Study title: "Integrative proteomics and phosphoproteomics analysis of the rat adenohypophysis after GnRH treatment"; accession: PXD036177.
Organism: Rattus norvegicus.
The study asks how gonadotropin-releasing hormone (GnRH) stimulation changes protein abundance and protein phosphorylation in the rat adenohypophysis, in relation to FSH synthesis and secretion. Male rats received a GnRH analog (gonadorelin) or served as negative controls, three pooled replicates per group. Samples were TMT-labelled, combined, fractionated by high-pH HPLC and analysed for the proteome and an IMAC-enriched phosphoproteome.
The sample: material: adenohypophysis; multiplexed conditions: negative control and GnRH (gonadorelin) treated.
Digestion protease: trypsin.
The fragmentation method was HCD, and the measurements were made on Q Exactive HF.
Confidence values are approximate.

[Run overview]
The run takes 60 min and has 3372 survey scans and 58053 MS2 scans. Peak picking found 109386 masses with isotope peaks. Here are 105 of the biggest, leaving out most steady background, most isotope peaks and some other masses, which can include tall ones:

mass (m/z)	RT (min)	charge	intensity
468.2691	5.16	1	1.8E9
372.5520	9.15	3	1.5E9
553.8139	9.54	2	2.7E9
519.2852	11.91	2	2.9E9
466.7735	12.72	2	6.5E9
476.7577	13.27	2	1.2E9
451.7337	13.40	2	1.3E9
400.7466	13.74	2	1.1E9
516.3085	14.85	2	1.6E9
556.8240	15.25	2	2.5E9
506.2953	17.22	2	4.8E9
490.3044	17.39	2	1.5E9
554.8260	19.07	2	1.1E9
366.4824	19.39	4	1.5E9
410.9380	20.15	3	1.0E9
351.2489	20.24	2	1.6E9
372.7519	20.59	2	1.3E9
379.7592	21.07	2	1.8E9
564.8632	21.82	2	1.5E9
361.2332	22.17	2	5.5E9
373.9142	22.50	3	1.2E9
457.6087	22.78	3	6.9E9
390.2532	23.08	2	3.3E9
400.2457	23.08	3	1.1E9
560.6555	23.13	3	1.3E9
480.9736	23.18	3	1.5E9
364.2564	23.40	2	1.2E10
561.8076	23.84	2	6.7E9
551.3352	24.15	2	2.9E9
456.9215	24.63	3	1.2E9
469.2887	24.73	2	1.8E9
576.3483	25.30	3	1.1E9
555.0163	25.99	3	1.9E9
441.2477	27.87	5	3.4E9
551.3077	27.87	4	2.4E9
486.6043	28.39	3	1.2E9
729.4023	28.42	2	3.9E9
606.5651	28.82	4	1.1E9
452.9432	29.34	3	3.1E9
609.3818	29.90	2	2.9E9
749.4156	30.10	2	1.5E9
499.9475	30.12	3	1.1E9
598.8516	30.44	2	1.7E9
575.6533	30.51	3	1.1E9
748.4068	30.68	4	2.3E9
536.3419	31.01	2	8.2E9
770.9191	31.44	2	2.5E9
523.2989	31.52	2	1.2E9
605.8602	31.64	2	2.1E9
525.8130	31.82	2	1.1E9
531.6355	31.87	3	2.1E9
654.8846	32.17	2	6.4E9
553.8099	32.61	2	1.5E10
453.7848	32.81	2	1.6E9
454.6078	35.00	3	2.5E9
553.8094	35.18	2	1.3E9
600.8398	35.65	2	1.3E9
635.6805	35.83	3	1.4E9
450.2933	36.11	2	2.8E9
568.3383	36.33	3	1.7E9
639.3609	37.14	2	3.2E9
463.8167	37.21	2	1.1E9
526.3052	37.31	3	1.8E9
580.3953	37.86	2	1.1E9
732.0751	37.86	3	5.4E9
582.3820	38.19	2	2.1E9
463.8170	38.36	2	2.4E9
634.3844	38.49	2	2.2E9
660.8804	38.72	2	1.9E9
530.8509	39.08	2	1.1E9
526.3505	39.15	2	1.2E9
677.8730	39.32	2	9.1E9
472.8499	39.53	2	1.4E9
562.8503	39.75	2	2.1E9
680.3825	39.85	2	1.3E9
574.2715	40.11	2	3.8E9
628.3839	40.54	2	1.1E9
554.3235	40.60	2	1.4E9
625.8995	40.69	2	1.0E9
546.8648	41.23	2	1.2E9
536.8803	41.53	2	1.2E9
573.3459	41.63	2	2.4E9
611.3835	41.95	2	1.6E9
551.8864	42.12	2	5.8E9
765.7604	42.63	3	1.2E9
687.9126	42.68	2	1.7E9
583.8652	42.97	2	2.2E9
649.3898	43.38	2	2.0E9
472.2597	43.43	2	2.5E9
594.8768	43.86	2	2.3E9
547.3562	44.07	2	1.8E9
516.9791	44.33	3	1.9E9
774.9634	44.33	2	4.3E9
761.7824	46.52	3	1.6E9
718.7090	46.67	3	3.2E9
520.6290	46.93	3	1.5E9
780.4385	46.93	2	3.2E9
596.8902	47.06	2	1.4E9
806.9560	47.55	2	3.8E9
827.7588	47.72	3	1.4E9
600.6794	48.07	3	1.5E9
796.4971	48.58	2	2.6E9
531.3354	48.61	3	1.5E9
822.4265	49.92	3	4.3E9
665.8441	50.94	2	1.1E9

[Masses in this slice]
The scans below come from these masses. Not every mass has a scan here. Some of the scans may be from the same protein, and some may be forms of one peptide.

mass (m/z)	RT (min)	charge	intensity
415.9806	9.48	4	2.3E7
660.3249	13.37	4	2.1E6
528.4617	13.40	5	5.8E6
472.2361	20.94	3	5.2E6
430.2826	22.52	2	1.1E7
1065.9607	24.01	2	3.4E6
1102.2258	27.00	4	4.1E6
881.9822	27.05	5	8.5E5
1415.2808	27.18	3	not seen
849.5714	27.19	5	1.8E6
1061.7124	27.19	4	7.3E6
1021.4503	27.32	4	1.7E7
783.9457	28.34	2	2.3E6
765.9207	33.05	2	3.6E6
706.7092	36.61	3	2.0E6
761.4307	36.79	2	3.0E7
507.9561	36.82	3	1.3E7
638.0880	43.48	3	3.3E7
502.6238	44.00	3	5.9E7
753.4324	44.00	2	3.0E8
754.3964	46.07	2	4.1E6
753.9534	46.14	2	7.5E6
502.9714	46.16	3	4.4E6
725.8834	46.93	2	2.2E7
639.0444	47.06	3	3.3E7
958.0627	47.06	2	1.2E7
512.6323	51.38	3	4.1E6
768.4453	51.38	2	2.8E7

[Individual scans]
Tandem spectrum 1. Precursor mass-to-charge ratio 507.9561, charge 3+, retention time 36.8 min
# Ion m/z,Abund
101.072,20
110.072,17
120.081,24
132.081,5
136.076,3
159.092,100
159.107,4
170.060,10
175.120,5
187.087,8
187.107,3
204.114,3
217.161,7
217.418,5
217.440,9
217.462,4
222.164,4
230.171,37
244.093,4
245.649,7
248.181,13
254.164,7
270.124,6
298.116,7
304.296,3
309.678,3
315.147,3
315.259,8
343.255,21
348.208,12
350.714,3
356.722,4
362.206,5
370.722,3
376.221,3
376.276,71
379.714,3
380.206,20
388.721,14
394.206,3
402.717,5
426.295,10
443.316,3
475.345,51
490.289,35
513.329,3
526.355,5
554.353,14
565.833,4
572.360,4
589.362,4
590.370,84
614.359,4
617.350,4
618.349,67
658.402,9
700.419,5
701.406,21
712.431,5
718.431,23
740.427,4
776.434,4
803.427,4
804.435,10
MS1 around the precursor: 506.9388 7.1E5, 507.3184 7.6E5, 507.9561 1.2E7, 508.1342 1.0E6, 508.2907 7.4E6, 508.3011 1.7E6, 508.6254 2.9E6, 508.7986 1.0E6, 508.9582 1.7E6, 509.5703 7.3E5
Proposed sequence: [TMT6plex]-IM[Oxidation]QWQDVK[TMT6plex] 99%
Source protein: Alpha-1-inhibitor 3 (A1i3, P14046) (or a close relative)
Explained peaks: 101.072 -> Q immonium | 159.092 -> W immonium | 230.171 -> whole tag | 244.093 -> int. QD | 315.147 -> int. QW | 315.259 -> a1 | 343.255 -> b1 | 350.714 -> y4-H2O 2+ | 376.276 -> y1 | 426.295 -> b2-CH4SO | 475.345 -> y2 | 490.289 -> b2 | 554.353 -> b3-CH4SO | 572.360 -> y3-H2O | 590.370 -> y3 | 618.349 -> b3 | 700.419 -> y4-H2O | 701.406 -> y4-NH3 | 718.431 -> y4 | 740.427 -> b4-CH4SO | 776.434 -> a4 | 804.435 -> b4

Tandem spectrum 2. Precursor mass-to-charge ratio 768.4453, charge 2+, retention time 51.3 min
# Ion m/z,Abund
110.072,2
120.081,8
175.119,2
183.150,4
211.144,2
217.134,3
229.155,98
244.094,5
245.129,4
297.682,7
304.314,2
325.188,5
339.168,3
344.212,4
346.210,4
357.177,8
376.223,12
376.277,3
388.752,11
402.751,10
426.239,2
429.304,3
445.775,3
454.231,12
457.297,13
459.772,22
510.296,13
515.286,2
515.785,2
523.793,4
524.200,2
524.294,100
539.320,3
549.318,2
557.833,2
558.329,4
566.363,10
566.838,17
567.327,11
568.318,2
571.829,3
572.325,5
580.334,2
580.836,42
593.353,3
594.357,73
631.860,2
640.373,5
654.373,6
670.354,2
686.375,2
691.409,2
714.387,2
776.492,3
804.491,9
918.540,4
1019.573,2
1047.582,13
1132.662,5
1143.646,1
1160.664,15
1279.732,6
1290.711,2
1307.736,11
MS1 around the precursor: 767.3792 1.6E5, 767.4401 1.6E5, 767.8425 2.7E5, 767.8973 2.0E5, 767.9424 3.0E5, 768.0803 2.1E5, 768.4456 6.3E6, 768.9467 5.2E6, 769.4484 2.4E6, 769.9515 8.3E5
Proposed sequence: [TMT6plex]-NLHPLNELFPL 99%
Source protein: Alpha-1-inhibitor 3 (A1i3, P14046) (or a close relative)
Explained peaks: 110.072 -> H immonium | 120.081 -> F immonium | 211.144 -> y2-H2O | 217.134 -> int. FP-CO | 229.155 -> y2 | 244.094 -> int. NE | 245.129 -> int. FP | 325.188 -> int. PLN | 339.168 -> int. LNE-H2O | 344.212 -> b1 | 357.177 -> int. LNE | 376.223 -> y3 | 402.751 -> b5 2+ | 429.304 -> a2 | 454.231 -> int. PLNE | 457.297 -> b2 | 459.772 -> b6 2+ | 515.286 -> b7-H2O 2+ | 515.785 -> b7-NH3 2+ | 524.294 -> b7 2+ | 566.363 -> a3 | 571.829 -> b8-H2O 2+ | 572.325 -> b8-NH3 2+ | 580.836 -> b8 2+ | 594.357 -> b3 | 654.373 -> b9 2+ | 691.409 -> b4 | 714.387 -> y6-H2O | 804.491 -> b5 | 918.540 -> b6 | 1047.582 -> b7 | 1132.662 -> a8 | 1143.646 -> b8-NH3 | 1160.664 -> b8 | 1279.732 -> a9 | 1290.711 -> b9-NH3 | 1307.736 -> b9

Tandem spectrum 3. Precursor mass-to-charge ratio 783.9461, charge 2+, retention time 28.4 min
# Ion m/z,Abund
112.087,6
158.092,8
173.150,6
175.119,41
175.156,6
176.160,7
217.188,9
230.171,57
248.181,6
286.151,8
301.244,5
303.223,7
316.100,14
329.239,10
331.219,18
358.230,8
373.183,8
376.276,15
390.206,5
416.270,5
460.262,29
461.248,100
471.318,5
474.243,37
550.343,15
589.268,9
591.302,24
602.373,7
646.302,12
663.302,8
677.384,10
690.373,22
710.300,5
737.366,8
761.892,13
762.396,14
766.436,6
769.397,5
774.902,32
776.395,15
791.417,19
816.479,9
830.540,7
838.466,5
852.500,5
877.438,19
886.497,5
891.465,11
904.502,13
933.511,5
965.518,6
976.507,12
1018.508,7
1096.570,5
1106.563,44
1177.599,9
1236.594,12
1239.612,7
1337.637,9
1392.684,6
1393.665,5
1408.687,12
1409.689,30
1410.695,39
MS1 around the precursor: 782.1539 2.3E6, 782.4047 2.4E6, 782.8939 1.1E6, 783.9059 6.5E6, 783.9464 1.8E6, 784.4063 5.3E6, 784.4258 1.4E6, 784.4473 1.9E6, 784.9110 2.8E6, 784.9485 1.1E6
Proposed sequence: [TMT6plex]-QLYTETPEK[TMT6plex] 55%; none of these 45%
Source protein: Alpha-1-inhibitor 3 (A1i3, P14046) (or a close relative), if the peptide is right
Explained peaks: 230.171 -> whole tag | 358.230 -> b1 | 376.276 -> y1 | 471.318 -> b2 | 602.373 -> y3 | 933.511 -> y6 | 965.518 -> b6 | 1096.570 -> y7

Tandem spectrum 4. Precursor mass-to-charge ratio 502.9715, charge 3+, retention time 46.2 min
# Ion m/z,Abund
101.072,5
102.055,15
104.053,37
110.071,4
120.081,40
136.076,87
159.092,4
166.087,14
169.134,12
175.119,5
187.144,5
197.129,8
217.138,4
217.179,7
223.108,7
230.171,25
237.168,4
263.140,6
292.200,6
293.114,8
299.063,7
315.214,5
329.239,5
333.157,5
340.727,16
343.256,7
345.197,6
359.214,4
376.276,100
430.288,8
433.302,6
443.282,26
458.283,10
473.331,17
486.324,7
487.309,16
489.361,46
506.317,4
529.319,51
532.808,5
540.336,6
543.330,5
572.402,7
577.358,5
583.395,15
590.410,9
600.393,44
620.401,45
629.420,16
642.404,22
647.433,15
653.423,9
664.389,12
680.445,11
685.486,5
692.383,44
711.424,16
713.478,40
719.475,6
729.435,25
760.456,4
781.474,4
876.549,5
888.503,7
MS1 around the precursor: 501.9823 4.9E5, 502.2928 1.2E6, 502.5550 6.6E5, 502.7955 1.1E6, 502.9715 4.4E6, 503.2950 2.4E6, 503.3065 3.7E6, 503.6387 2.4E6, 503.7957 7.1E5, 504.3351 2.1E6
Proposed sequence: [TMT6plex]-DLALSMGTIK[TMT6plex] 99%
Source protein: Alpha-1-inhibitor 3 (A1i3, P14046) (or a close relative)
Explained peaks: 104.053 -> M immonium | 230.171 -> whole tag | 315.214 -> y4-H2O 2+ | 345.197 -> b1 | 376.276 -> y1 | 430.288 -> a2 | 458.283 -> b2 | 489.361 -> y2 | 529.319 -> b3 | 572.402 -> y3-H2O | 590.410 -> y3 | 629.420 -> y4-H2O | 642.404 -> b4 | 647.433 -> y4 | 711.424 -> b5-H2O | 729.435 -> b5 | 760.456 -> y5-H2O

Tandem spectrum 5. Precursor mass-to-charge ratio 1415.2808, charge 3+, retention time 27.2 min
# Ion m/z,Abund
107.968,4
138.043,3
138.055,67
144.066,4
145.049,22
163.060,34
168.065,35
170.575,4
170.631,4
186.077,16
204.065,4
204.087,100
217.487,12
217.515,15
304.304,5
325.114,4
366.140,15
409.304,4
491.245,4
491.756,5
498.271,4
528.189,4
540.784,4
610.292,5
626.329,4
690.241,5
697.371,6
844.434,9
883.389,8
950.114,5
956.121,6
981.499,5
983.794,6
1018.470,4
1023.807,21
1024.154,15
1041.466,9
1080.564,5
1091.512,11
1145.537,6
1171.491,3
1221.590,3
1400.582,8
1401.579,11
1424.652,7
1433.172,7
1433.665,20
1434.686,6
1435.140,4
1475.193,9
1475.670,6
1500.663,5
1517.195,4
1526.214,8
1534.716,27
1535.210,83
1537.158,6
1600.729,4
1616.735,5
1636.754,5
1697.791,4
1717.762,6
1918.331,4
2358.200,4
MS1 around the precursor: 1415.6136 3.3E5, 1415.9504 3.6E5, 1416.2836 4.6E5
Proposed sequence: [TMT6plex]-MHQAFHVN[Glycan:HexNAc2Hex6]ATVTEEGTGSEFSGSGR 90%
Source protein: Alpha-1-inhibitor 3 (A1i3, P14046) (or a close relative)
Explained peaks: 138.055 -> HexNAc fragment oxonium | 144.066 -> HexNAc fragment oxonium | 168.065 -> HexNAc-2H2O oxonium | 186.077 -> HexNAc-H2O oxonium | 204.087 -> HexNAc oxonium | 366.140 -> HexHexNAc oxonium | 491.245 -> b6 2+ | 498.271 -> b2 | 528.189 -> Hex2HexNAc oxonium | 540.784 -> b7 2+ | 610.292 -> y6 | 626.329 -> b3 | 697.371 -> b4 | 844.434 -> b5 | 883.389 -> y9 | 981.499 -> b6 | 1041.466 -> y11 | 1080.564 -> b7 | 1400.582 -> y14 | 1401.579 -> y14 iso1 | 1433.172 -> Y0 2+ | 1433.665 -> Y0 2+ iso1 | 1534.716 -> Y1 2+ | 1535.210 -> Y1 2+ iso1 | 1600.729 -> y16

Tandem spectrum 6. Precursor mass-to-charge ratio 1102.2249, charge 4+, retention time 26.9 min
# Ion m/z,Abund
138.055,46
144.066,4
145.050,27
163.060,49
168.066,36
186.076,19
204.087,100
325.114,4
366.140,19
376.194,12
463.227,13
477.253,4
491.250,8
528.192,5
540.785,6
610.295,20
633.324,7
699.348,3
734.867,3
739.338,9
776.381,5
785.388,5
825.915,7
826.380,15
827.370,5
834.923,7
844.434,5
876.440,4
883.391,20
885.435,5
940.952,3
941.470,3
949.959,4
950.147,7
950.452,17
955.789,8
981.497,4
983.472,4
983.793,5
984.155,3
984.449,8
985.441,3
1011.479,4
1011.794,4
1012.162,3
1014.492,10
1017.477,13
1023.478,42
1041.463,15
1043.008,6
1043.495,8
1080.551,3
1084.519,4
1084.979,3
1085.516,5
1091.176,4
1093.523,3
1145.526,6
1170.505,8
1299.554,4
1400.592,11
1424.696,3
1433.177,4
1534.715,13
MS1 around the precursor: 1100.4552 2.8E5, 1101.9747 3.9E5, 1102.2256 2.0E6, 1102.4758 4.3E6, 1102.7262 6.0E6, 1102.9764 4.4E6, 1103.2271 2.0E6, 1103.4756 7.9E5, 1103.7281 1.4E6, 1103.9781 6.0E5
Proposed sequence: [TMT6plex]-MHQAFHVN[Glycan:HexNAc2Hex7]ATVTEEGTGSEFSGSGR 90%
Source protein: Alpha-1-inhibitor 3 (A1i3, P14046) (or a close relative)
Explained peaks: 138.055 -> HexNAc fragment oxonium | 144.066 -> HexNAc fragment oxonium | 168.066 -> HexNAc-2H2O oxonium | 186.076 -> HexNAc-H2O oxonium | 204.087 -> HexNAc oxonium | 366.140 -> HexHexNAc oxonium | 376.194 -> y4 | 463.227 -> y5 | 491.250 -> b6 2+ | 528.192 -> Hex2HexNAc oxonium | 540.785 -> b7 2+ | 610.295 -> y6 | 633.324 -> b9 2+ | 739.338 -> y7 | 827.370 -> y17-H2O 2+ | 844.434 -> b5 | 883.391 -> y9 | 941.470 -> b15 2+ | 955.789 -> Y0 3+ | 981.497 -> b6 | 983.472 -> b16-NH3 2+ | 984.449 -> y10 | 1023.478 -> Y1 3+ | 1041.463 -> y11 | 1080.551 -> b7 | 1091.176 -> Y2 3+ | 1170.505 -> y12 | 1299.554 -> y13 | 1400.592 -> y14 | 1433.177 -> Y0 2+ | 1534.715 -> Y1 2+

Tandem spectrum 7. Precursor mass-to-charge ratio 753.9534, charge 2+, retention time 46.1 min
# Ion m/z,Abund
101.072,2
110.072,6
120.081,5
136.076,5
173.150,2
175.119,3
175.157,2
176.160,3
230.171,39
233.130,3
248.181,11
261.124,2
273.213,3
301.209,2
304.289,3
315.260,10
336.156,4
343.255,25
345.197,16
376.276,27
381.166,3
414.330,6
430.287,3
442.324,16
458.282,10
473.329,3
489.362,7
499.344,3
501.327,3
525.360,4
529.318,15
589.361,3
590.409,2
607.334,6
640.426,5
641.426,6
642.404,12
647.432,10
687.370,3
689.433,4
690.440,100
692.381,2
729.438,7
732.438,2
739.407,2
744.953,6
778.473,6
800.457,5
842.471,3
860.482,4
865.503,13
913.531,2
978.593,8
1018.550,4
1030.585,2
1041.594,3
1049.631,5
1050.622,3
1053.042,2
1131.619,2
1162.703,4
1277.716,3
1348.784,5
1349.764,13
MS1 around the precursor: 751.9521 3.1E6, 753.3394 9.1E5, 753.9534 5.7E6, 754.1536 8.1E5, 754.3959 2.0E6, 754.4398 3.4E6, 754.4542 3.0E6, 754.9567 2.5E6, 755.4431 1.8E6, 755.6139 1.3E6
Same neutral mass as scan 4, in a different charge state and at about the same time. Recurring here: scan 4's b2, b3, b4, b5, y1, y2, y3 and y4.
Proposed sequence: [TMT6plex]-DLALSMGTIK[TMT6plex] 99%
Source protein: Alpha-1-inhibitor 3 (A1i3, P14046) (or a close relative)
Explained peaks: 230.171 -> whole tag | 345.197 -> b1 | 376.276 -> y1 | 430.287 -> a2 | 458.282 -> b2 | 489.362 -> y2 | 501.327 -> a3 | 529.318 -> b3 | 590.409 -> y3 | 642.404 -> b4 | 647.432 -> y4 | 729.438 -> b5 | 744.953 -> prec-H2O 2+ | 778.473 -> y5 | 842.471 -> b6-H2O | 860.482 -> b6 | 865.503 -> y6 | 978.593 -> y7 | 1018.550 -> b8 | 1049.631 -> y8 | 1131.619 -> b9 | 1162.703 -> y9

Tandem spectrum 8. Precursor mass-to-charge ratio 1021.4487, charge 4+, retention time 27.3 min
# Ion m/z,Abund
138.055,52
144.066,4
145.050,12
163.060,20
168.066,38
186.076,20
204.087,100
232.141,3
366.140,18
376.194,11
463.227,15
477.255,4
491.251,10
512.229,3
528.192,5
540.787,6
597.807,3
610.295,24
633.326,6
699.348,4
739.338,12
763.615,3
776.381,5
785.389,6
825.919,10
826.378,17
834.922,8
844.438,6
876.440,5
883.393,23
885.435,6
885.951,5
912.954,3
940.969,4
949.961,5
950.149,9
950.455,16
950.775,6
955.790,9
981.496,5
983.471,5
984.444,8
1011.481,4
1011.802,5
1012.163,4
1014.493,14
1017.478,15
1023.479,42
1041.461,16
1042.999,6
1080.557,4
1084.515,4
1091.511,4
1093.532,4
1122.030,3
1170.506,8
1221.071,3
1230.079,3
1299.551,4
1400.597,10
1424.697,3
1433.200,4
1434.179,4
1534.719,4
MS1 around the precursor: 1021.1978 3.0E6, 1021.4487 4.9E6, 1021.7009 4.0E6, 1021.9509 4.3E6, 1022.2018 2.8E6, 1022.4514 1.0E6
Proposed sequence: [TMT6plex]-MHQAFHVN[Glycan:HexNAc2Hex5]ATVTEEGTGSEFSGSGR via the M+1 peak 90%
Source protein: Alpha-1-inhibitor 3 (A1i3, P14046) (or a close relative)
Explained peaks: 138.055 -> HexNAc fragment oxonium | 144.066 -> HexNAc fragment oxonium | 168.066 -> HexNAc-2H2O oxonium | 186.076 -> HexNAc-H2O oxonium | 204.087 -> HexNAc oxonium | 232.141 -> y2 | 366.140 -> HexHexNAc oxonium | 376.194 -> y4 | 463.227 -> y5 | 491.251 -> b6 2+ | 512.229 -> y11-H2O 2+ | 528.192 -> Hex2HexNAc oxonium | 540.787 -> b7 2+ | 597.807 -> b8 2+ | 610.295 -> y6 | 633.326 -> b9 2+ | 739.338 -> y7 | 826.378 -> y8 | 844.438 -> b5 | 883.393 -> y9 | 912.954 -> b14 2+ | 955.790 -> Y0 3+ | 981.496 -> b6 | 983.471 -> b16-NH3 2+ | 984.444 -> y10 | 1023.479 -> Y1 3+ | 1041.461 -> y11 | 1080.557 -> b7 | 1170.506 -> y12 | 1299.551 -> y13 | 1400.597 -> y14 | 1534.719 -> Y1 2+

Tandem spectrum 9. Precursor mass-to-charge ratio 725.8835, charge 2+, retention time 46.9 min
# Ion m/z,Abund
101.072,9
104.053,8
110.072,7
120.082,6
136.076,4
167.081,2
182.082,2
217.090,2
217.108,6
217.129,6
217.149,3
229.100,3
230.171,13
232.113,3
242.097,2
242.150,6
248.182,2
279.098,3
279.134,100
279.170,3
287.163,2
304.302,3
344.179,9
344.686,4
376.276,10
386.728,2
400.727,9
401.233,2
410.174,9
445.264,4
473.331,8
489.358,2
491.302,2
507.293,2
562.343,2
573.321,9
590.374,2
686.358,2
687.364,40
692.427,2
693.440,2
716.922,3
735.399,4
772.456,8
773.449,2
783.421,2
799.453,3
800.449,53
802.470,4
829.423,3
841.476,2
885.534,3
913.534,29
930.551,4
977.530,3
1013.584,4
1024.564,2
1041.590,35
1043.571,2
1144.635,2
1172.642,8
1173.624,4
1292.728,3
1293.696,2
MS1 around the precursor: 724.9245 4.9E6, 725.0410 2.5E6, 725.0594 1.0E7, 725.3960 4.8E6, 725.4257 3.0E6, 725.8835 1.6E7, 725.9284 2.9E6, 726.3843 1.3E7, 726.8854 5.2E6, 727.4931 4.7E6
Proposed sequence: [TMT6plex]-NTQNLIQMPY 80%; [TMT6plex]-NTQNLLQMPY 20%
Source protein: Alpha-1-inhibitor 3 (A1i3, P14046) (or a close relative)
Explained peaks, assuming the first: 101.072 -> Q immonium | 104.053 -> M immonium | 136.076 -> Y immonium | 182.082 -> y1 | 229.100 -> int. MP | 230.171 -> whole tag | 242.150 -> int. IQ | 279.134 -> y2 | 410.174 -> y3 | 445.264 -> b2 | 573.321 -> b3 | 687.364 -> b4 | 772.456 -> a5 | 783.421 -> b5-NH3 | 800.449 -> b5 | 885.534 -> a6 | 913.534 -> b6 | 1024.564 -> b7-NH3 | 1041.590 -> b7 | 1144.635 -> a8 | 1172.642 -> b8

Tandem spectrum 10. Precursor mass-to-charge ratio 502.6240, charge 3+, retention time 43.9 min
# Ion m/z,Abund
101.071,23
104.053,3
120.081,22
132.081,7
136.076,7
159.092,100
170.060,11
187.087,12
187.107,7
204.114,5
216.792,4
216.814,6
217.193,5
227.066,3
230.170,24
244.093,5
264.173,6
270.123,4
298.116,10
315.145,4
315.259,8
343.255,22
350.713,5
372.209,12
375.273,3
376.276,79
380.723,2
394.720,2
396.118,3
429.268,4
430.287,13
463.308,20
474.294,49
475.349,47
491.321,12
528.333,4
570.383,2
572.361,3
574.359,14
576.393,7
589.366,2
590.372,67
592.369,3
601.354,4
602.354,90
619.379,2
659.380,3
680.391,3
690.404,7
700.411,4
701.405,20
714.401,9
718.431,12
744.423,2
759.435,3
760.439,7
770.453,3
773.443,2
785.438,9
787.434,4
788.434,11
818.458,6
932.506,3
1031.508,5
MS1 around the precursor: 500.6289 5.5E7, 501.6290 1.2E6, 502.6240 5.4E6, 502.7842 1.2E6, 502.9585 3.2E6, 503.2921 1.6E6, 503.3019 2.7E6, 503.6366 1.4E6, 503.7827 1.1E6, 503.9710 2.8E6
Compared with scan 1, this peptide measures about 16.00 Da lighter. The peaks in common include scan 1's b1, y1, y2, y3 and y4. Shifted by that mass: that scan's b2 to 474.294, b3 to 602.354, b4 to 788.434.
Proposed sequence: [TMT6plex]-IMQWQDVK[TMT6plex] 99%
Source protein: Alpha-1-inhibitor 3 (A1i3, P14046) (or a close relative)
Explained peaks: 101.071 -> Q immonium | 104.053 -> M immonium | 159.092 -> W immonium | 230.170 -> whole tag | 244.093 -> int. QD | 315.145 -> int. QW | 315.259 -> a1 | 343.255 -> b1 | 350.713 -> y4-H2O 2+ | 376.276 -> y1 | 474.294 -> b2 | 475.349 -> y2 | 572.361 -> y3-H2O | 574.359 -> a3 | 590.372 -> y3 | 602.354 -> b3 | 701.405 -> y4-NH3 | 718.431 -> y4 | 760.439 -> a4 | 788.434 -> b4
Likely interfering peptide: [TMT6plex]-AQVADAFLSK[TMT6plex] [z=3] - 429.268 -> b2 | 463.308 -> y2 | 528.333 -> b3 | 576.393 -> y3 | 714.401 -> b5 | 785.438 -> b6 | 932.506 -> b7

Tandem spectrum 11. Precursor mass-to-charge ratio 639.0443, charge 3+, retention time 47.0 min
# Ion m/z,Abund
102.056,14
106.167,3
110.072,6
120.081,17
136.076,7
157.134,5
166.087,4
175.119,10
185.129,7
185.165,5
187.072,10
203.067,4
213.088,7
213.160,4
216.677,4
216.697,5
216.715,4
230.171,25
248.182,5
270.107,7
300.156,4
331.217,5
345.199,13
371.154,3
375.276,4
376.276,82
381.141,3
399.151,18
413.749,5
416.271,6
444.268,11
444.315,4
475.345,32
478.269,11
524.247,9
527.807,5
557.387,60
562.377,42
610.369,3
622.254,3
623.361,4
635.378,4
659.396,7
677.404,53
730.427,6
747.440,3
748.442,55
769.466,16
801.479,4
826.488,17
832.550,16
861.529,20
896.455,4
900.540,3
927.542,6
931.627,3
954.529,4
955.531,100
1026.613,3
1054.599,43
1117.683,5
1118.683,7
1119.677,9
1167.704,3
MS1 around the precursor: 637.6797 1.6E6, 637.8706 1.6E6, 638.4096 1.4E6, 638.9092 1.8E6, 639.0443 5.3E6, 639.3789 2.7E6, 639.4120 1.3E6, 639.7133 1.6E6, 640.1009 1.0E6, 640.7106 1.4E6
Proposed sequence: [TMT6plex]-TILPDGEVIADSVK[TMT6plex] 99%
Source protein: Alpha-1-inhibitor 3 (A1i3, P14046) (or a close relative)
Explained peaks: 102.056 -> E immonium | 157.134 -> int. IA-CO | 185.129 -> int. IA | 185.165 -> int. VI-CO | 187.072 -> int. GE | 203.067 -> int. DS | 213.088 -> int. PD | 213.160 -> int. VI | 230.171 -> whole tag | 270.107 -> int. PDG | 300.156 -> int. IAD | 331.217 -> b1 | 376.276 -> y1 | 399.151 -> int. PDGE | 475.345 -> y2 | 557.387 -> b3 | 562.377 -> y3 | 659.396 -> y4-H2O | 677.404 -> y4 | 730.427 -> y5-H2O | 748.442 -> y5 | 769.466 -> b5 | 826.488 -> b6 | 861.529 -> y6 | 927.542 -> a7 | 955.531 -> b7 | 1054.599 -> b8

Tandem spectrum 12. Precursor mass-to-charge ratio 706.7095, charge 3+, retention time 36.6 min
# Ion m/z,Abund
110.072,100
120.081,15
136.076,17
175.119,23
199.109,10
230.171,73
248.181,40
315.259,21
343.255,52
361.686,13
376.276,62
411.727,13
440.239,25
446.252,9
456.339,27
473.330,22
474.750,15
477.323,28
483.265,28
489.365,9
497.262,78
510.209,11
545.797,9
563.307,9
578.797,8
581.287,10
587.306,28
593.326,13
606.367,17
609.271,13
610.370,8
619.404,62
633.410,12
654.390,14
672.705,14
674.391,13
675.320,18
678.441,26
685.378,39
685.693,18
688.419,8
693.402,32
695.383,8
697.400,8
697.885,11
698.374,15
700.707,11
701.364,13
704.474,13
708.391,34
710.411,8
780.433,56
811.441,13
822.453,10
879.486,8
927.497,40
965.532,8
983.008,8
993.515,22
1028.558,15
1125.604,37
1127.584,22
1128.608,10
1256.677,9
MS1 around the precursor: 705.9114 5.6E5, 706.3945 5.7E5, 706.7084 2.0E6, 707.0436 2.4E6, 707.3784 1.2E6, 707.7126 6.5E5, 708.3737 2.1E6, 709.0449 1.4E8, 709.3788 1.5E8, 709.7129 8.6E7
Proposed sequence: [TMT6plex]-IS[Dehydrated]LC[Carbamidomethyl]HGNPTFSSETK[TMT6plex] 85%; none of these 15%
Source protein: Alpha-1-inhibitor 3 (A1i3, P14046)
Explained peaks: 110.072 -> H immonium | 120.081 -> F immonium | 199.109 -> int. PT | 230.171 -> whole tag | 315.259 -> a1 | 343.255 -> b1 | 376.276 -> y1 | 411.727 -> b5 2+ | 440.239 -> b6 2+ | 477.323 -> y2 | 497.262 -> b7 2+ | 545.797 -> b8 2+ | 563.307 -> y8 2+ | 587.306 -> b9-H2O 2+ | 606.367 -> y3 | 693.402 -> y4 | 700.707 -> prec-H2O 3+ | 780.433 -> y5 | 822.453 -> b5 | 879.486 -> b6 | 927.497 -> y6 | 993.515 -> b7 | 1028.558 -> y7 | 1125.604 -> y8

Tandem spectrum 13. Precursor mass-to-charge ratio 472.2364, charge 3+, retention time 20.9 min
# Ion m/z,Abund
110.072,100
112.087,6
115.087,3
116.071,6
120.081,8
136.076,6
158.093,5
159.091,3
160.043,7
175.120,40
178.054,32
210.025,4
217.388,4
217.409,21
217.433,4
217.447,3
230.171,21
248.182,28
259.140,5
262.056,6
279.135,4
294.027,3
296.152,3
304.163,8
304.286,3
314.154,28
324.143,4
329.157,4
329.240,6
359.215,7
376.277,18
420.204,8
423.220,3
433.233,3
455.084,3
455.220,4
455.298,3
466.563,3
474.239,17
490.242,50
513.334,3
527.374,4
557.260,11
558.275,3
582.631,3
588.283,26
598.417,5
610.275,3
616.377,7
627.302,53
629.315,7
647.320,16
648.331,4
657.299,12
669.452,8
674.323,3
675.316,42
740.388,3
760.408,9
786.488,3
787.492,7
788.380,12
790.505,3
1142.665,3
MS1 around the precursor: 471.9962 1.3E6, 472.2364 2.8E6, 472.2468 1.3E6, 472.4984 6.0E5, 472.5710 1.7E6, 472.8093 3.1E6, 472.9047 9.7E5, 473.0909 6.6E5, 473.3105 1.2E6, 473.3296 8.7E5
Proposed sequence: [TMT6plex]-EDNSIHWER 99%
Source protein: Alpha-1-inhibitor 3 (A1i3, P14046) (or a close relative)
Explained peaks: 110.072 -> H immonium | 112.087 -> R-NH3 immonium | 158.093 -> y1-NH3 | 159.091 -> W immonium | 175.120 -> y1 | 230.171 -> whole tag | 304.163 -> y2 | 314.154 -> y4 2+ | 359.215 -> b1 | 466.563 -> prec-NH3 3+ | 474.239 -> b2 | 490.242 -> y3 | 588.283 -> b3 | 610.275 -> y4-NH3 | 627.302 -> y4 | 647.320 -> a4 | 675.316 -> b4 | 740.388 -> y5

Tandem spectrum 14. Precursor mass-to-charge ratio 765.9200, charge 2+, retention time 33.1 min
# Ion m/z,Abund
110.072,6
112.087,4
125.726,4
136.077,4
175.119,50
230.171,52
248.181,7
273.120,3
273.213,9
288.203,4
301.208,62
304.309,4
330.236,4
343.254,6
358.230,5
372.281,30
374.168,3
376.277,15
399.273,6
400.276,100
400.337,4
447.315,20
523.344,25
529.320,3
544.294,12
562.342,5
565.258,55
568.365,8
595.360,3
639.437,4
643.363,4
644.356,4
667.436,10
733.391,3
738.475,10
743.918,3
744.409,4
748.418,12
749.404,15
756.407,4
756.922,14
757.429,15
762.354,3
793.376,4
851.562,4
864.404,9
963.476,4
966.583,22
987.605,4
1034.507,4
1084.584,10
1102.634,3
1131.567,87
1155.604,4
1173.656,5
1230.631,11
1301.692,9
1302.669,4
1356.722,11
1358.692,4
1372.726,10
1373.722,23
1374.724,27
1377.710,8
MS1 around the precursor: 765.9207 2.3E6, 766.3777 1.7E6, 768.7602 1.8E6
Proposed sequence: [TMT6plex]-AVPAVALDSSTDR 99%
Source protein: Alpha-1-inhibitor 3 (A1i3, P14046)
Explained peaks: 112.087 -> R-NH3 immonium | 175.119 -> y1 | 230.171 -> whole tag | 273.120 -> y2-NH3 | 273.213 -> a1 | 301.208 -> b1 | 372.281 -> a2 | 374.168 -> y3-NH3 | 400.276 -> b2 | 565.258 -> y5 | 568.365 -> b4 | 639.437 -> a5 | 667.436 -> b5 | 738.475 -> b6 | 756.922 -> prec-H2O 2+ | 757.429 -> prec-H2O 2+ iso1 | 793.376 -> y7 | 851.562 -> b7 | 864.404 -> y8 | 963.476 -> y9 | 966.583 -> b8 | 1034.507 -> y10 | 1131.567 -> y11 | 1230.631 -> y12 | 1356.722 -> b12

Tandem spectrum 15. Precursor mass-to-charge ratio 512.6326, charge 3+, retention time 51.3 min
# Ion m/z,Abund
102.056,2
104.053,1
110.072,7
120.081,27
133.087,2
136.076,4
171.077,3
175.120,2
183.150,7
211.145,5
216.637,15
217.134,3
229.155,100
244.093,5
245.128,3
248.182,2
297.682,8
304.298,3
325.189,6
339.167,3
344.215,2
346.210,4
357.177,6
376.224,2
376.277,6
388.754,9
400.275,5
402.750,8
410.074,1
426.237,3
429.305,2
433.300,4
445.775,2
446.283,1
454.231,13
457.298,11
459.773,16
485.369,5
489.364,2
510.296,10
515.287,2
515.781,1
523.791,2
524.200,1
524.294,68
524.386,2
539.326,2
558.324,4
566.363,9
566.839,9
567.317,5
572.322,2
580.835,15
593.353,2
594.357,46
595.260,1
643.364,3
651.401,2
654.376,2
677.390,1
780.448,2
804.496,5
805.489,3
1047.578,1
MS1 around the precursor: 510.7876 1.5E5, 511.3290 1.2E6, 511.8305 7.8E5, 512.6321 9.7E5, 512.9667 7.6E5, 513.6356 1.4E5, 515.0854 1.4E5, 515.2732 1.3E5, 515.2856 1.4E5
Same neutral mass as scan 2, in a different charge state and at about the same time. Recurring here: scan 2's b5 2+, b6 2+, b7, b7 2+, b8 2+, b9 2+, y2 and y3.
Proposed sequence: [TMT6plex]-NLHPLNELFPL 99%
Source protein: Alpha-1-inhibitor 3 (A1i3, P14046) (or a close relative)
Explained peaks: 102.056 -> E immonium | 110.072 -> H immonium | 120.081 -> F immonium | 211.145 -> y2-H2O | 217.134 -> int. FP-CO | 229.155 -> y2 | 244.093 -> int. NE | 245.128 -> int. FP | 297.682 -> b3 2+ | 325.189 -> int. PLN | 339.167 -> int. LNE-H2O | 344.215 -> b1 | 346.210 -> b4 2+ | 357.177 -> int. LNE | 376.224 -> y3 | 402.750 -> b5 2+ | 429.305 -> a2 | 454.231 -> int. PLNE | 457.298 -> b2 | 459.773 -> b6 2+ | 515.287 -> b7-H2O 2+ | 515.781 -> b7-NH3 2+ | 524.294 -> b7 2+ | 566.363 -> a3 | 567.317 -> int. PLNEL | 572.322 -> b8-NH3 2+ | 580.835 -> b8 2+ | 594.357 -> b3 | 654.376 -> b9 2+ | 804.496 -> b5 | 1047.578 -> b7

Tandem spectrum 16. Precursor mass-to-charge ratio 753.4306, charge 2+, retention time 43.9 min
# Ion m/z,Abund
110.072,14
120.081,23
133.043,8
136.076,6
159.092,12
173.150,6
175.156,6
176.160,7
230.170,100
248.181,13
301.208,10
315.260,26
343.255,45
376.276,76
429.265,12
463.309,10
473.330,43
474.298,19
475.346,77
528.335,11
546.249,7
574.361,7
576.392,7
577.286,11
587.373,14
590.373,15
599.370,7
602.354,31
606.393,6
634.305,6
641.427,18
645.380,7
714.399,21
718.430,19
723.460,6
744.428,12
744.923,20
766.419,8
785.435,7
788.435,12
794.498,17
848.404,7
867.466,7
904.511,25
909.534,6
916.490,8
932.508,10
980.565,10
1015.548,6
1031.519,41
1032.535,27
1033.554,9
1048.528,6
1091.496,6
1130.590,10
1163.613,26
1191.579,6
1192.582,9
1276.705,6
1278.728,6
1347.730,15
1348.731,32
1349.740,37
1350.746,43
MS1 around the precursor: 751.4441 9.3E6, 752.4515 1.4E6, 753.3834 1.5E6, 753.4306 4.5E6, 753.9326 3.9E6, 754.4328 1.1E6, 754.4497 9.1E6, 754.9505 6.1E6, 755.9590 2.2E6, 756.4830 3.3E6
The same neutral mass as scan 10, in a different charge state and at about the same time. Shared peaks include that scan's b1, b2, b3, b4, y1, y2, y3 and y4.
Proposed sequence: [TMT6plex]-IMQWQDVK[TMT6plex] 99%
Source protein: Alpha-1-inhibitor 3 (A1i3, P14046) (or a close relative)
Explained peaks: 159.092 -> W immonium | 230.170 -> whole tag | 315.260 -> a1 | 343.255 -> b1 | 376.276 -> y1 | 474.298 -> b2 | 475.346 -> y2 | 574.361 -> a3 | 590.373 -> y3 | 602.354 -> b3 | 718.430 -> y4 | 744.428 -> prec-H2O 2+ | 744.923 -> prec-NH3 2+ | 788.435 -> b4 | 904.511 -> y5 | 916.490 -> b5 | 1015.548 -> y6-NH3 | 1031.519 -> b6 | 1130.590 -> b7 | 1163.613 -> y7

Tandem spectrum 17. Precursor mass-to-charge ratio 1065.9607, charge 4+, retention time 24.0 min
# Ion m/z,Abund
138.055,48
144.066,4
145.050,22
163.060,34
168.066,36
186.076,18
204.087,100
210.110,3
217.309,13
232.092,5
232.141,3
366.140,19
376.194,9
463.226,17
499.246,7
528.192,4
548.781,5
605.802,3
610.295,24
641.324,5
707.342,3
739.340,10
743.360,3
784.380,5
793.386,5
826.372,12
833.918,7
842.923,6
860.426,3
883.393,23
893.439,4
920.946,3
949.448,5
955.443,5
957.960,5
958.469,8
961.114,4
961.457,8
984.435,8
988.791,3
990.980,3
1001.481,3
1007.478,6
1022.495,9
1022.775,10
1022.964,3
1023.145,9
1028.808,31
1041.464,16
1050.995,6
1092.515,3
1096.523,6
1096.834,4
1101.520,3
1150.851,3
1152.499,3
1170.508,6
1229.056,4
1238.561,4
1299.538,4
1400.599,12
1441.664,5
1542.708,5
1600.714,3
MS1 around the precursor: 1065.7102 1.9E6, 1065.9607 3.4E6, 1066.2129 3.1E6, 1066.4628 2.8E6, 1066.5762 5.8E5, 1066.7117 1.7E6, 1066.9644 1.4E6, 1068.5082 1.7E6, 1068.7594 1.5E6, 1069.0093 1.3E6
Proposed sequence: [TMT6plex]-M[Oxidation]HQAFHVN[Glycan:HexNAc2Hex6]ATVTEEGTGSEFSGSGR via the M+1 peak 90%
Source protein: Alpha-1-inhibitor 3 (A1i3, P14046) (or a close relative)
Explained peaks: 138.055 -> HexNAc fragment oxonium | 144.066 -> HexNAc fragment oxonium | 168.066 -> HexNAc-2H2O oxonium | 186.076 -> HexNAc-H2O oxonium | 204.087 -> HexNAc oxonium | 232.092 -> int. SGS | 232.141 -> y2 | 366.140 -> HexHexNAc oxonium | 376.194 -> y4 | 463.226 -> y5 | 499.246 -> b6 2+ | 528.192 -> Hex2HexNAc oxonium | 548.781 -> b7 2+ | 605.802 -> b8 2+ | 610.295 -> y6 | 641.324 -> b9 2+ | 739.340 -> y7 | 826.372 -> y8 | 860.426 -> b5 | 883.393 -> y9 | 920.946 -> b14 2+ | 949.448 -> b15 2+ | 961.114 -> Y0 3+ | 961.457 -> Y0 3+ iso1 | 984.435 -> y10 | 990.980 -> b16-H2O 2+ | 1028.808 -> Y1 3+ | 1041.464 -> y11 | 1096.523 -> Y2 3+ | 1152.499 -> y12-H2O | 1170.508 -> y12 | 1299.538 -> y13 | 1400.599 -> y14 | 1542.708 -> Y1 2+ | 1600.714 -> y16

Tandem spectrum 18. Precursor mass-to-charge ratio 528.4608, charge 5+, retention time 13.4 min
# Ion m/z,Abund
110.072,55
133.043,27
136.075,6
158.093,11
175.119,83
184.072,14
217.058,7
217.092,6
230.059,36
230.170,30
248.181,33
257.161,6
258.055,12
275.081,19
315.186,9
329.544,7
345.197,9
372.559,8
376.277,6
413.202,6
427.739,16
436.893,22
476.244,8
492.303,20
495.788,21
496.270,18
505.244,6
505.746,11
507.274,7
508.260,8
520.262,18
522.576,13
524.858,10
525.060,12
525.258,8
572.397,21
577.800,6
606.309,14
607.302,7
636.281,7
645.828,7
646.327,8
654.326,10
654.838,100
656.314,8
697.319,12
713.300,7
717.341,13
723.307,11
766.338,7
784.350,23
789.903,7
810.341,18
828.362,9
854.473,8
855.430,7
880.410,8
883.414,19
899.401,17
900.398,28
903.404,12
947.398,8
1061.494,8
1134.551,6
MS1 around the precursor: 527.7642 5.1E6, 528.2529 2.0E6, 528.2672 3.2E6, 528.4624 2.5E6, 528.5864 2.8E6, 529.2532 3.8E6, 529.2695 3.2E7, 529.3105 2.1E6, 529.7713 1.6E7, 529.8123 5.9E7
Proposed sequence: [TMT6plex]-VYHK[TMT6plex]EESSC[Carbamidomethyl]IHSSC[Carbamidomethyl]TAER 99%
Source protein: Alpha-1-inhibitor 3 (A1i3, P14046) (or a close relative)
Explained peaks: 110.072 -> H immonium | 133.043 -> C(cam) immonium | 136.075 -> Y immonium | 158.093 -> y1-NH3 | 175.119 -> y1 | 230.170 -> whole tag | 315.186 -> b3 2+ | 329.544 -> b4 3+ | 372.559 -> b5 3+ | 476.244 -> y4 | 492.303 -> b2 | 524.858 -> prec-H2O 5+ | 525.060 -> prec-NH3 5+ | 525.258 -> prec-NH3 5+ iso1 | 636.281 -> y5 | 723.307 -> y6 | 789.903 -> b9 2+ | 810.341 -> y7 | 947.398 -> y8

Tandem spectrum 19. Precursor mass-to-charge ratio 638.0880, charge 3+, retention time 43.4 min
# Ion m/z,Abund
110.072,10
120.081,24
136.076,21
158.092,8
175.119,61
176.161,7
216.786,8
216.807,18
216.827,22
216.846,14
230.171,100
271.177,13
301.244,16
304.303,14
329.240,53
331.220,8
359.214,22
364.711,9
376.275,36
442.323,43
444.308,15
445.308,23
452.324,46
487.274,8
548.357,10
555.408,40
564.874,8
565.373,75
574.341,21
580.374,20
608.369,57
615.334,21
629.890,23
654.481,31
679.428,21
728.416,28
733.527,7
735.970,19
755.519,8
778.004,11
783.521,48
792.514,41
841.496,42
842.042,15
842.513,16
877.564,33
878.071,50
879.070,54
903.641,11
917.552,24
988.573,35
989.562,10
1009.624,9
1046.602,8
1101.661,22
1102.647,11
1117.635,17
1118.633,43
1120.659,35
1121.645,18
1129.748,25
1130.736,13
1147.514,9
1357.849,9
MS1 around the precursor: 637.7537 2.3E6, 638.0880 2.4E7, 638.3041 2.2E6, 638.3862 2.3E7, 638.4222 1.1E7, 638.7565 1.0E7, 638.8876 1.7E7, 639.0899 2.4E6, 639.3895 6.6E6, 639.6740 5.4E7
Proposed sequence: [TMT6plex]-VLIVEPEGIK[TMT6plex]K[TMT6plex] 99%
Source protein: Alpha-1-inhibitor 3 (A1i3, P14046) (or a close relative)
Explained peaks: 230.171 -> whole tag | 301.244 -> a1 | 329.240 -> b1 | 376.275 -> y1 | 442.323 -> b2 | 452.324 -> y4 2+ | 555.408 -> b3 | 565.373 -> y6 2+ | 629.890 -> y7 2+ | 654.481 -> b4 | 679.428 -> y8 2+ | 733.527 -> y2 | 735.970 -> y9 2+ | 783.521 -> b5 | 792.514 -> y10 2+ | 903.641 -> y4 | 1009.624 -> b7 | 1129.748 -> y6 | 1357.849 -> y8
Likely interfering peptide: [TMT6plex]-EQQLLFIR [z=2] - 175.119 -> y1 | 487.274 -> b2 | 548.357 -> y4 | 615.334 -> b3 | 728.416 -> b4 | 841.496 -> b5 | 988.573 -> b6

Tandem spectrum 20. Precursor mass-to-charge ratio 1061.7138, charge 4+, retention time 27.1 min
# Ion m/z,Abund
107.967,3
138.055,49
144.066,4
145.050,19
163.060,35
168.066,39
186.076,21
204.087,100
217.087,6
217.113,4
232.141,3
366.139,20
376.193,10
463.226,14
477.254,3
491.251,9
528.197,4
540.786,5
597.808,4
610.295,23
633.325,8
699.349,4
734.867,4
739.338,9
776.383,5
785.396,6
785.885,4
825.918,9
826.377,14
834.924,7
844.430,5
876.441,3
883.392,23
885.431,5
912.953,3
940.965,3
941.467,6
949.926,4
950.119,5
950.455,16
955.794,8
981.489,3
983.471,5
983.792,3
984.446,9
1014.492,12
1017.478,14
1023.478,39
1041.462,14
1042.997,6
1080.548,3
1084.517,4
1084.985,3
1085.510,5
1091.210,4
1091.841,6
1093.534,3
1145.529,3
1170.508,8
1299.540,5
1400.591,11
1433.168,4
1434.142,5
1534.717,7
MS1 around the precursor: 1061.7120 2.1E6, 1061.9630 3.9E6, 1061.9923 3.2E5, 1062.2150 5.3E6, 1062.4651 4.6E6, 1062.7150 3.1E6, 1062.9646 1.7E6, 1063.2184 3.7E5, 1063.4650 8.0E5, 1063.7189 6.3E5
Proposed sequence: [TMT6plex]-MHQAFHVN[Glycan:HexNAc2Hex6]ATVTEEGTGSEFSGSGR 90%
Source protein: Alpha-1-inhibitor 3 (A1i3, P14046) (or a close relative)
Explained peaks: 138.055 -> HexNAc fragment oxonium | 144.066 -> HexNAc fragment oxonium | 168.066 -> HexNAc-2H2O oxonium | 186.076 -> HexNAc-H2O oxonium | 204.087 -> HexNAc oxonium | 232.141 -> y2 | 366.139 -> HexHexNAc oxonium | 376.193 -> y4 | 463.226 -> y5 | 491.251 -> b6 2+ | 528.197 -> Hex2HexNAc oxonium | 540.786 -> b7 2+ | 597.808 -> b8 2+ | 610.295 -> y6 | 633.325 -> b9 2+ | 739.338 -> y7 | 826.377 -> y8 | 844.430 -> b5 | 883.392 -> y9 | 912.953 -> b14 2+ | 941.467 -> b15 2+ | 955.794 -> Y0 3+ | 981.489 -> b6 | 983.471 -> b16-NH3 2+ | 984.446 -> y10 | 1023.478 -> Y1 3+ | 1041.462 -> y11 | 1080.548 -> b7 | 1084.985 -> y21 2+ | 1170.508 -> y12 | 1299.540 -> y13 | 1400.591 -> y14 | 1433.168 -> Y0 2+ | 1534.717 -> Y1 2+

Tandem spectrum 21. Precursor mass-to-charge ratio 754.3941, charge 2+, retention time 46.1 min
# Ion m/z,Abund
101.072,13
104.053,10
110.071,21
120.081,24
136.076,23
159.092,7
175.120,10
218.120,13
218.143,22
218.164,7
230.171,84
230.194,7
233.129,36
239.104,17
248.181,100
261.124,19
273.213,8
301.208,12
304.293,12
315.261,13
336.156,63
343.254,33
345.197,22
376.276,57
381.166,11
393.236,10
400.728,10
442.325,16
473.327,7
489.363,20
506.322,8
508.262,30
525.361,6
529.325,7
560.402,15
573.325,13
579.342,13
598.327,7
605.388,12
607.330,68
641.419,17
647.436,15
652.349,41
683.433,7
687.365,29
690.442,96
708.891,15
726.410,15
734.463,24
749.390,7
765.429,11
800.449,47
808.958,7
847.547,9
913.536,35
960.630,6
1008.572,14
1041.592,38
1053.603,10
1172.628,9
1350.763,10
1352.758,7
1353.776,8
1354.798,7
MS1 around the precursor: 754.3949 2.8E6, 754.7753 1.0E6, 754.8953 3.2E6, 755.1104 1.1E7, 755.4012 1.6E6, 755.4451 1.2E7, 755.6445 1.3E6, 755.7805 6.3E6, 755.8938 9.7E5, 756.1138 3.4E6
Proposed sequence: [TMT6plex]-NTQNLIQMPYG 80%; [TMT6plex]-NTQNLLQMPYG 20%
Source protein: Alpha-1-inhibitor 3 (A1i3, P14046) (or a close relative)
Explained peaks, assuming the first: 101.072 -> Q immonium | 104.053 -> M immonium | 136.076 -> Y immonium | 230.171 -> whole tag | 239.104 -> y2 | 336.156 -> y3 | 573.325 -> b3 | 687.365 -> b4 | 800.449 -> b5 | 913.536 -> b6 | 1041.592 -> b7 | 1172.628 -> b8

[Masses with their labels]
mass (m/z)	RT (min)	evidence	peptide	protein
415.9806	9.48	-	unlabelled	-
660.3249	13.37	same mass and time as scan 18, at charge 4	[TMT6plex]-VYHK[TMT6plex]EESSC[Carbamidomethyl]IHSSC[Carbamidomethyl]TAER	A1i3 (or a close relative)
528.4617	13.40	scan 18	[TMT6plex]-VYHK[TMT6plex]EESSC[Carbamidomethyl]IHSSC[Carbamidomethyl]TAER	A1i3 (or a close relative)
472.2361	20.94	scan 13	[TMT6plex]-EDNSIHWER	A1i3 (or a close relative)
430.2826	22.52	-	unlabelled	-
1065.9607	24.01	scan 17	[TMT6plex]-M[Oxidation]HQAFHVN[Glycan:HexNAc2Hex6]ATVTEEGTGSEFSGSGR via the M+1 peak	A1i3 (or a close relative)
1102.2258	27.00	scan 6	[TMT6plex]-MHQAFHVN[Glycan:HexNAc2Hex7]ATVTEEGTGSEFSGSGR	A1i3 (or a close relative)
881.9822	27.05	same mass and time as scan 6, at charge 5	[TMT6plex]-MHQAFHVN[Glycan:HexNAc2Hex7]ATVTEEGTGSEFSGSGR	A1i3 (or a close relative)
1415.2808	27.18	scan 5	[TMT6plex]-MHQAFHVN[Glycan:HexNAc2Hex6]ATVTEEGTGSEFSGSGR	A1i3 (or a close relative)
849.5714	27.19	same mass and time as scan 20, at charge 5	[TMT6plex]-MHQAFHVN[Glycan:HexNAc2Hex6]ATVTEEGTGSEFSGSGR	A1i3 (or a close relative)
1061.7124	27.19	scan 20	[TMT6plex]-MHQAFHVN[Glycan:HexNAc2Hex6]ATVTEEGTGSEFSGSGR	A1i3 (or a close relative)
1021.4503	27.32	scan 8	[TMT6plex]-MHQAFHVN[Glycan:HexNAc2Hex5]ATVTEEGTGSEFSGSGR via the M+1 peak	A1i3 (or a close relative)
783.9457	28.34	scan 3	[TMT6plex]-QLYTETPEK[TMT6plex] (uncertain)	A1i3 (or a close relative), if the peptide is right
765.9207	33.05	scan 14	[TMT6plex]-AVPAVALDSSTDR	A1i3
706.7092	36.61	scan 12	[TMT6plex]-IS[Dehydrated]LC[Carbamidomethyl]HGNPTFSSETK[TMT6plex]	A1i3
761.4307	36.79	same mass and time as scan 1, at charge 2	[TMT6plex]-IM[Oxidation]QWQDVK[TMT6plex]	A1i3 (or a close relative)
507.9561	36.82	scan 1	[TMT6plex]-IM[Oxidation]QWQDVK[TMT6plex]	A1i3 (or a close relative)
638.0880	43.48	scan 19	[TMT6plex]-VLIVEPEGIK[TMT6plex]K[TMT6plex]	A1i3 (or a close relative)
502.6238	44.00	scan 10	[TMT6plex]-IMQWQDVK[TMT6plex]	A1i3 (or a close relative)
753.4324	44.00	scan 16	[TMT6plex]-IMQWQDVK[TMT6plex]	A1i3 (or a close relative)
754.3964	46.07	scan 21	[TMT6plex]-NTQNLIQMPYG (I or L uncertain)	A1i3 (or a close relative)
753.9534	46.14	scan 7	[TMT6plex]-DLALSMGTIK[TMT6plex]	A1i3 (or a close relative)
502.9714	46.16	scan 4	[TMT6plex]-DLALSMGTIK[TMT6plex]	A1i3 (or a close relative)
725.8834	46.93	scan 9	[TMT6plex]-NTQNLIQMPY (I or L uncertain)	A1i3 (or a close relative)
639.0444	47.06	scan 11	[TMT6plex]-TILPDGEVIADSVK[TMT6plex]	A1i3 (or a close relative)
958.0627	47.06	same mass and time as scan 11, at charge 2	[TMT6plex]-TILPDGEVIADSVK[TMT6plex]	A1i3 (or a close relative)
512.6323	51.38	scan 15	[TMT6plex]-NLHPLNELFPL	A1i3 (or a close relative)
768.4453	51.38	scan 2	[TMT6plex]-NLHPLNELFPL	A1i3 (or a close relative)

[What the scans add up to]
- Scans 1, 2, 4, 5, 6, 7, 8, 9, 10, 11, 12, 13, 14, 15, 16, 17, 18, 19, 20 and 21: 12 peptides of Alpha-1-inhibitor 3 (A1i3, P14046). These scans cover residues 154-164, 175-182, 266-280, 314-338, 421-438, 544-557, 688-700, 905-915, 964-974, 1180-1188 and 1230-1239 of its 1477 residues. 10 of the peptides could also come from a close relative. Scan 3 may belong here too.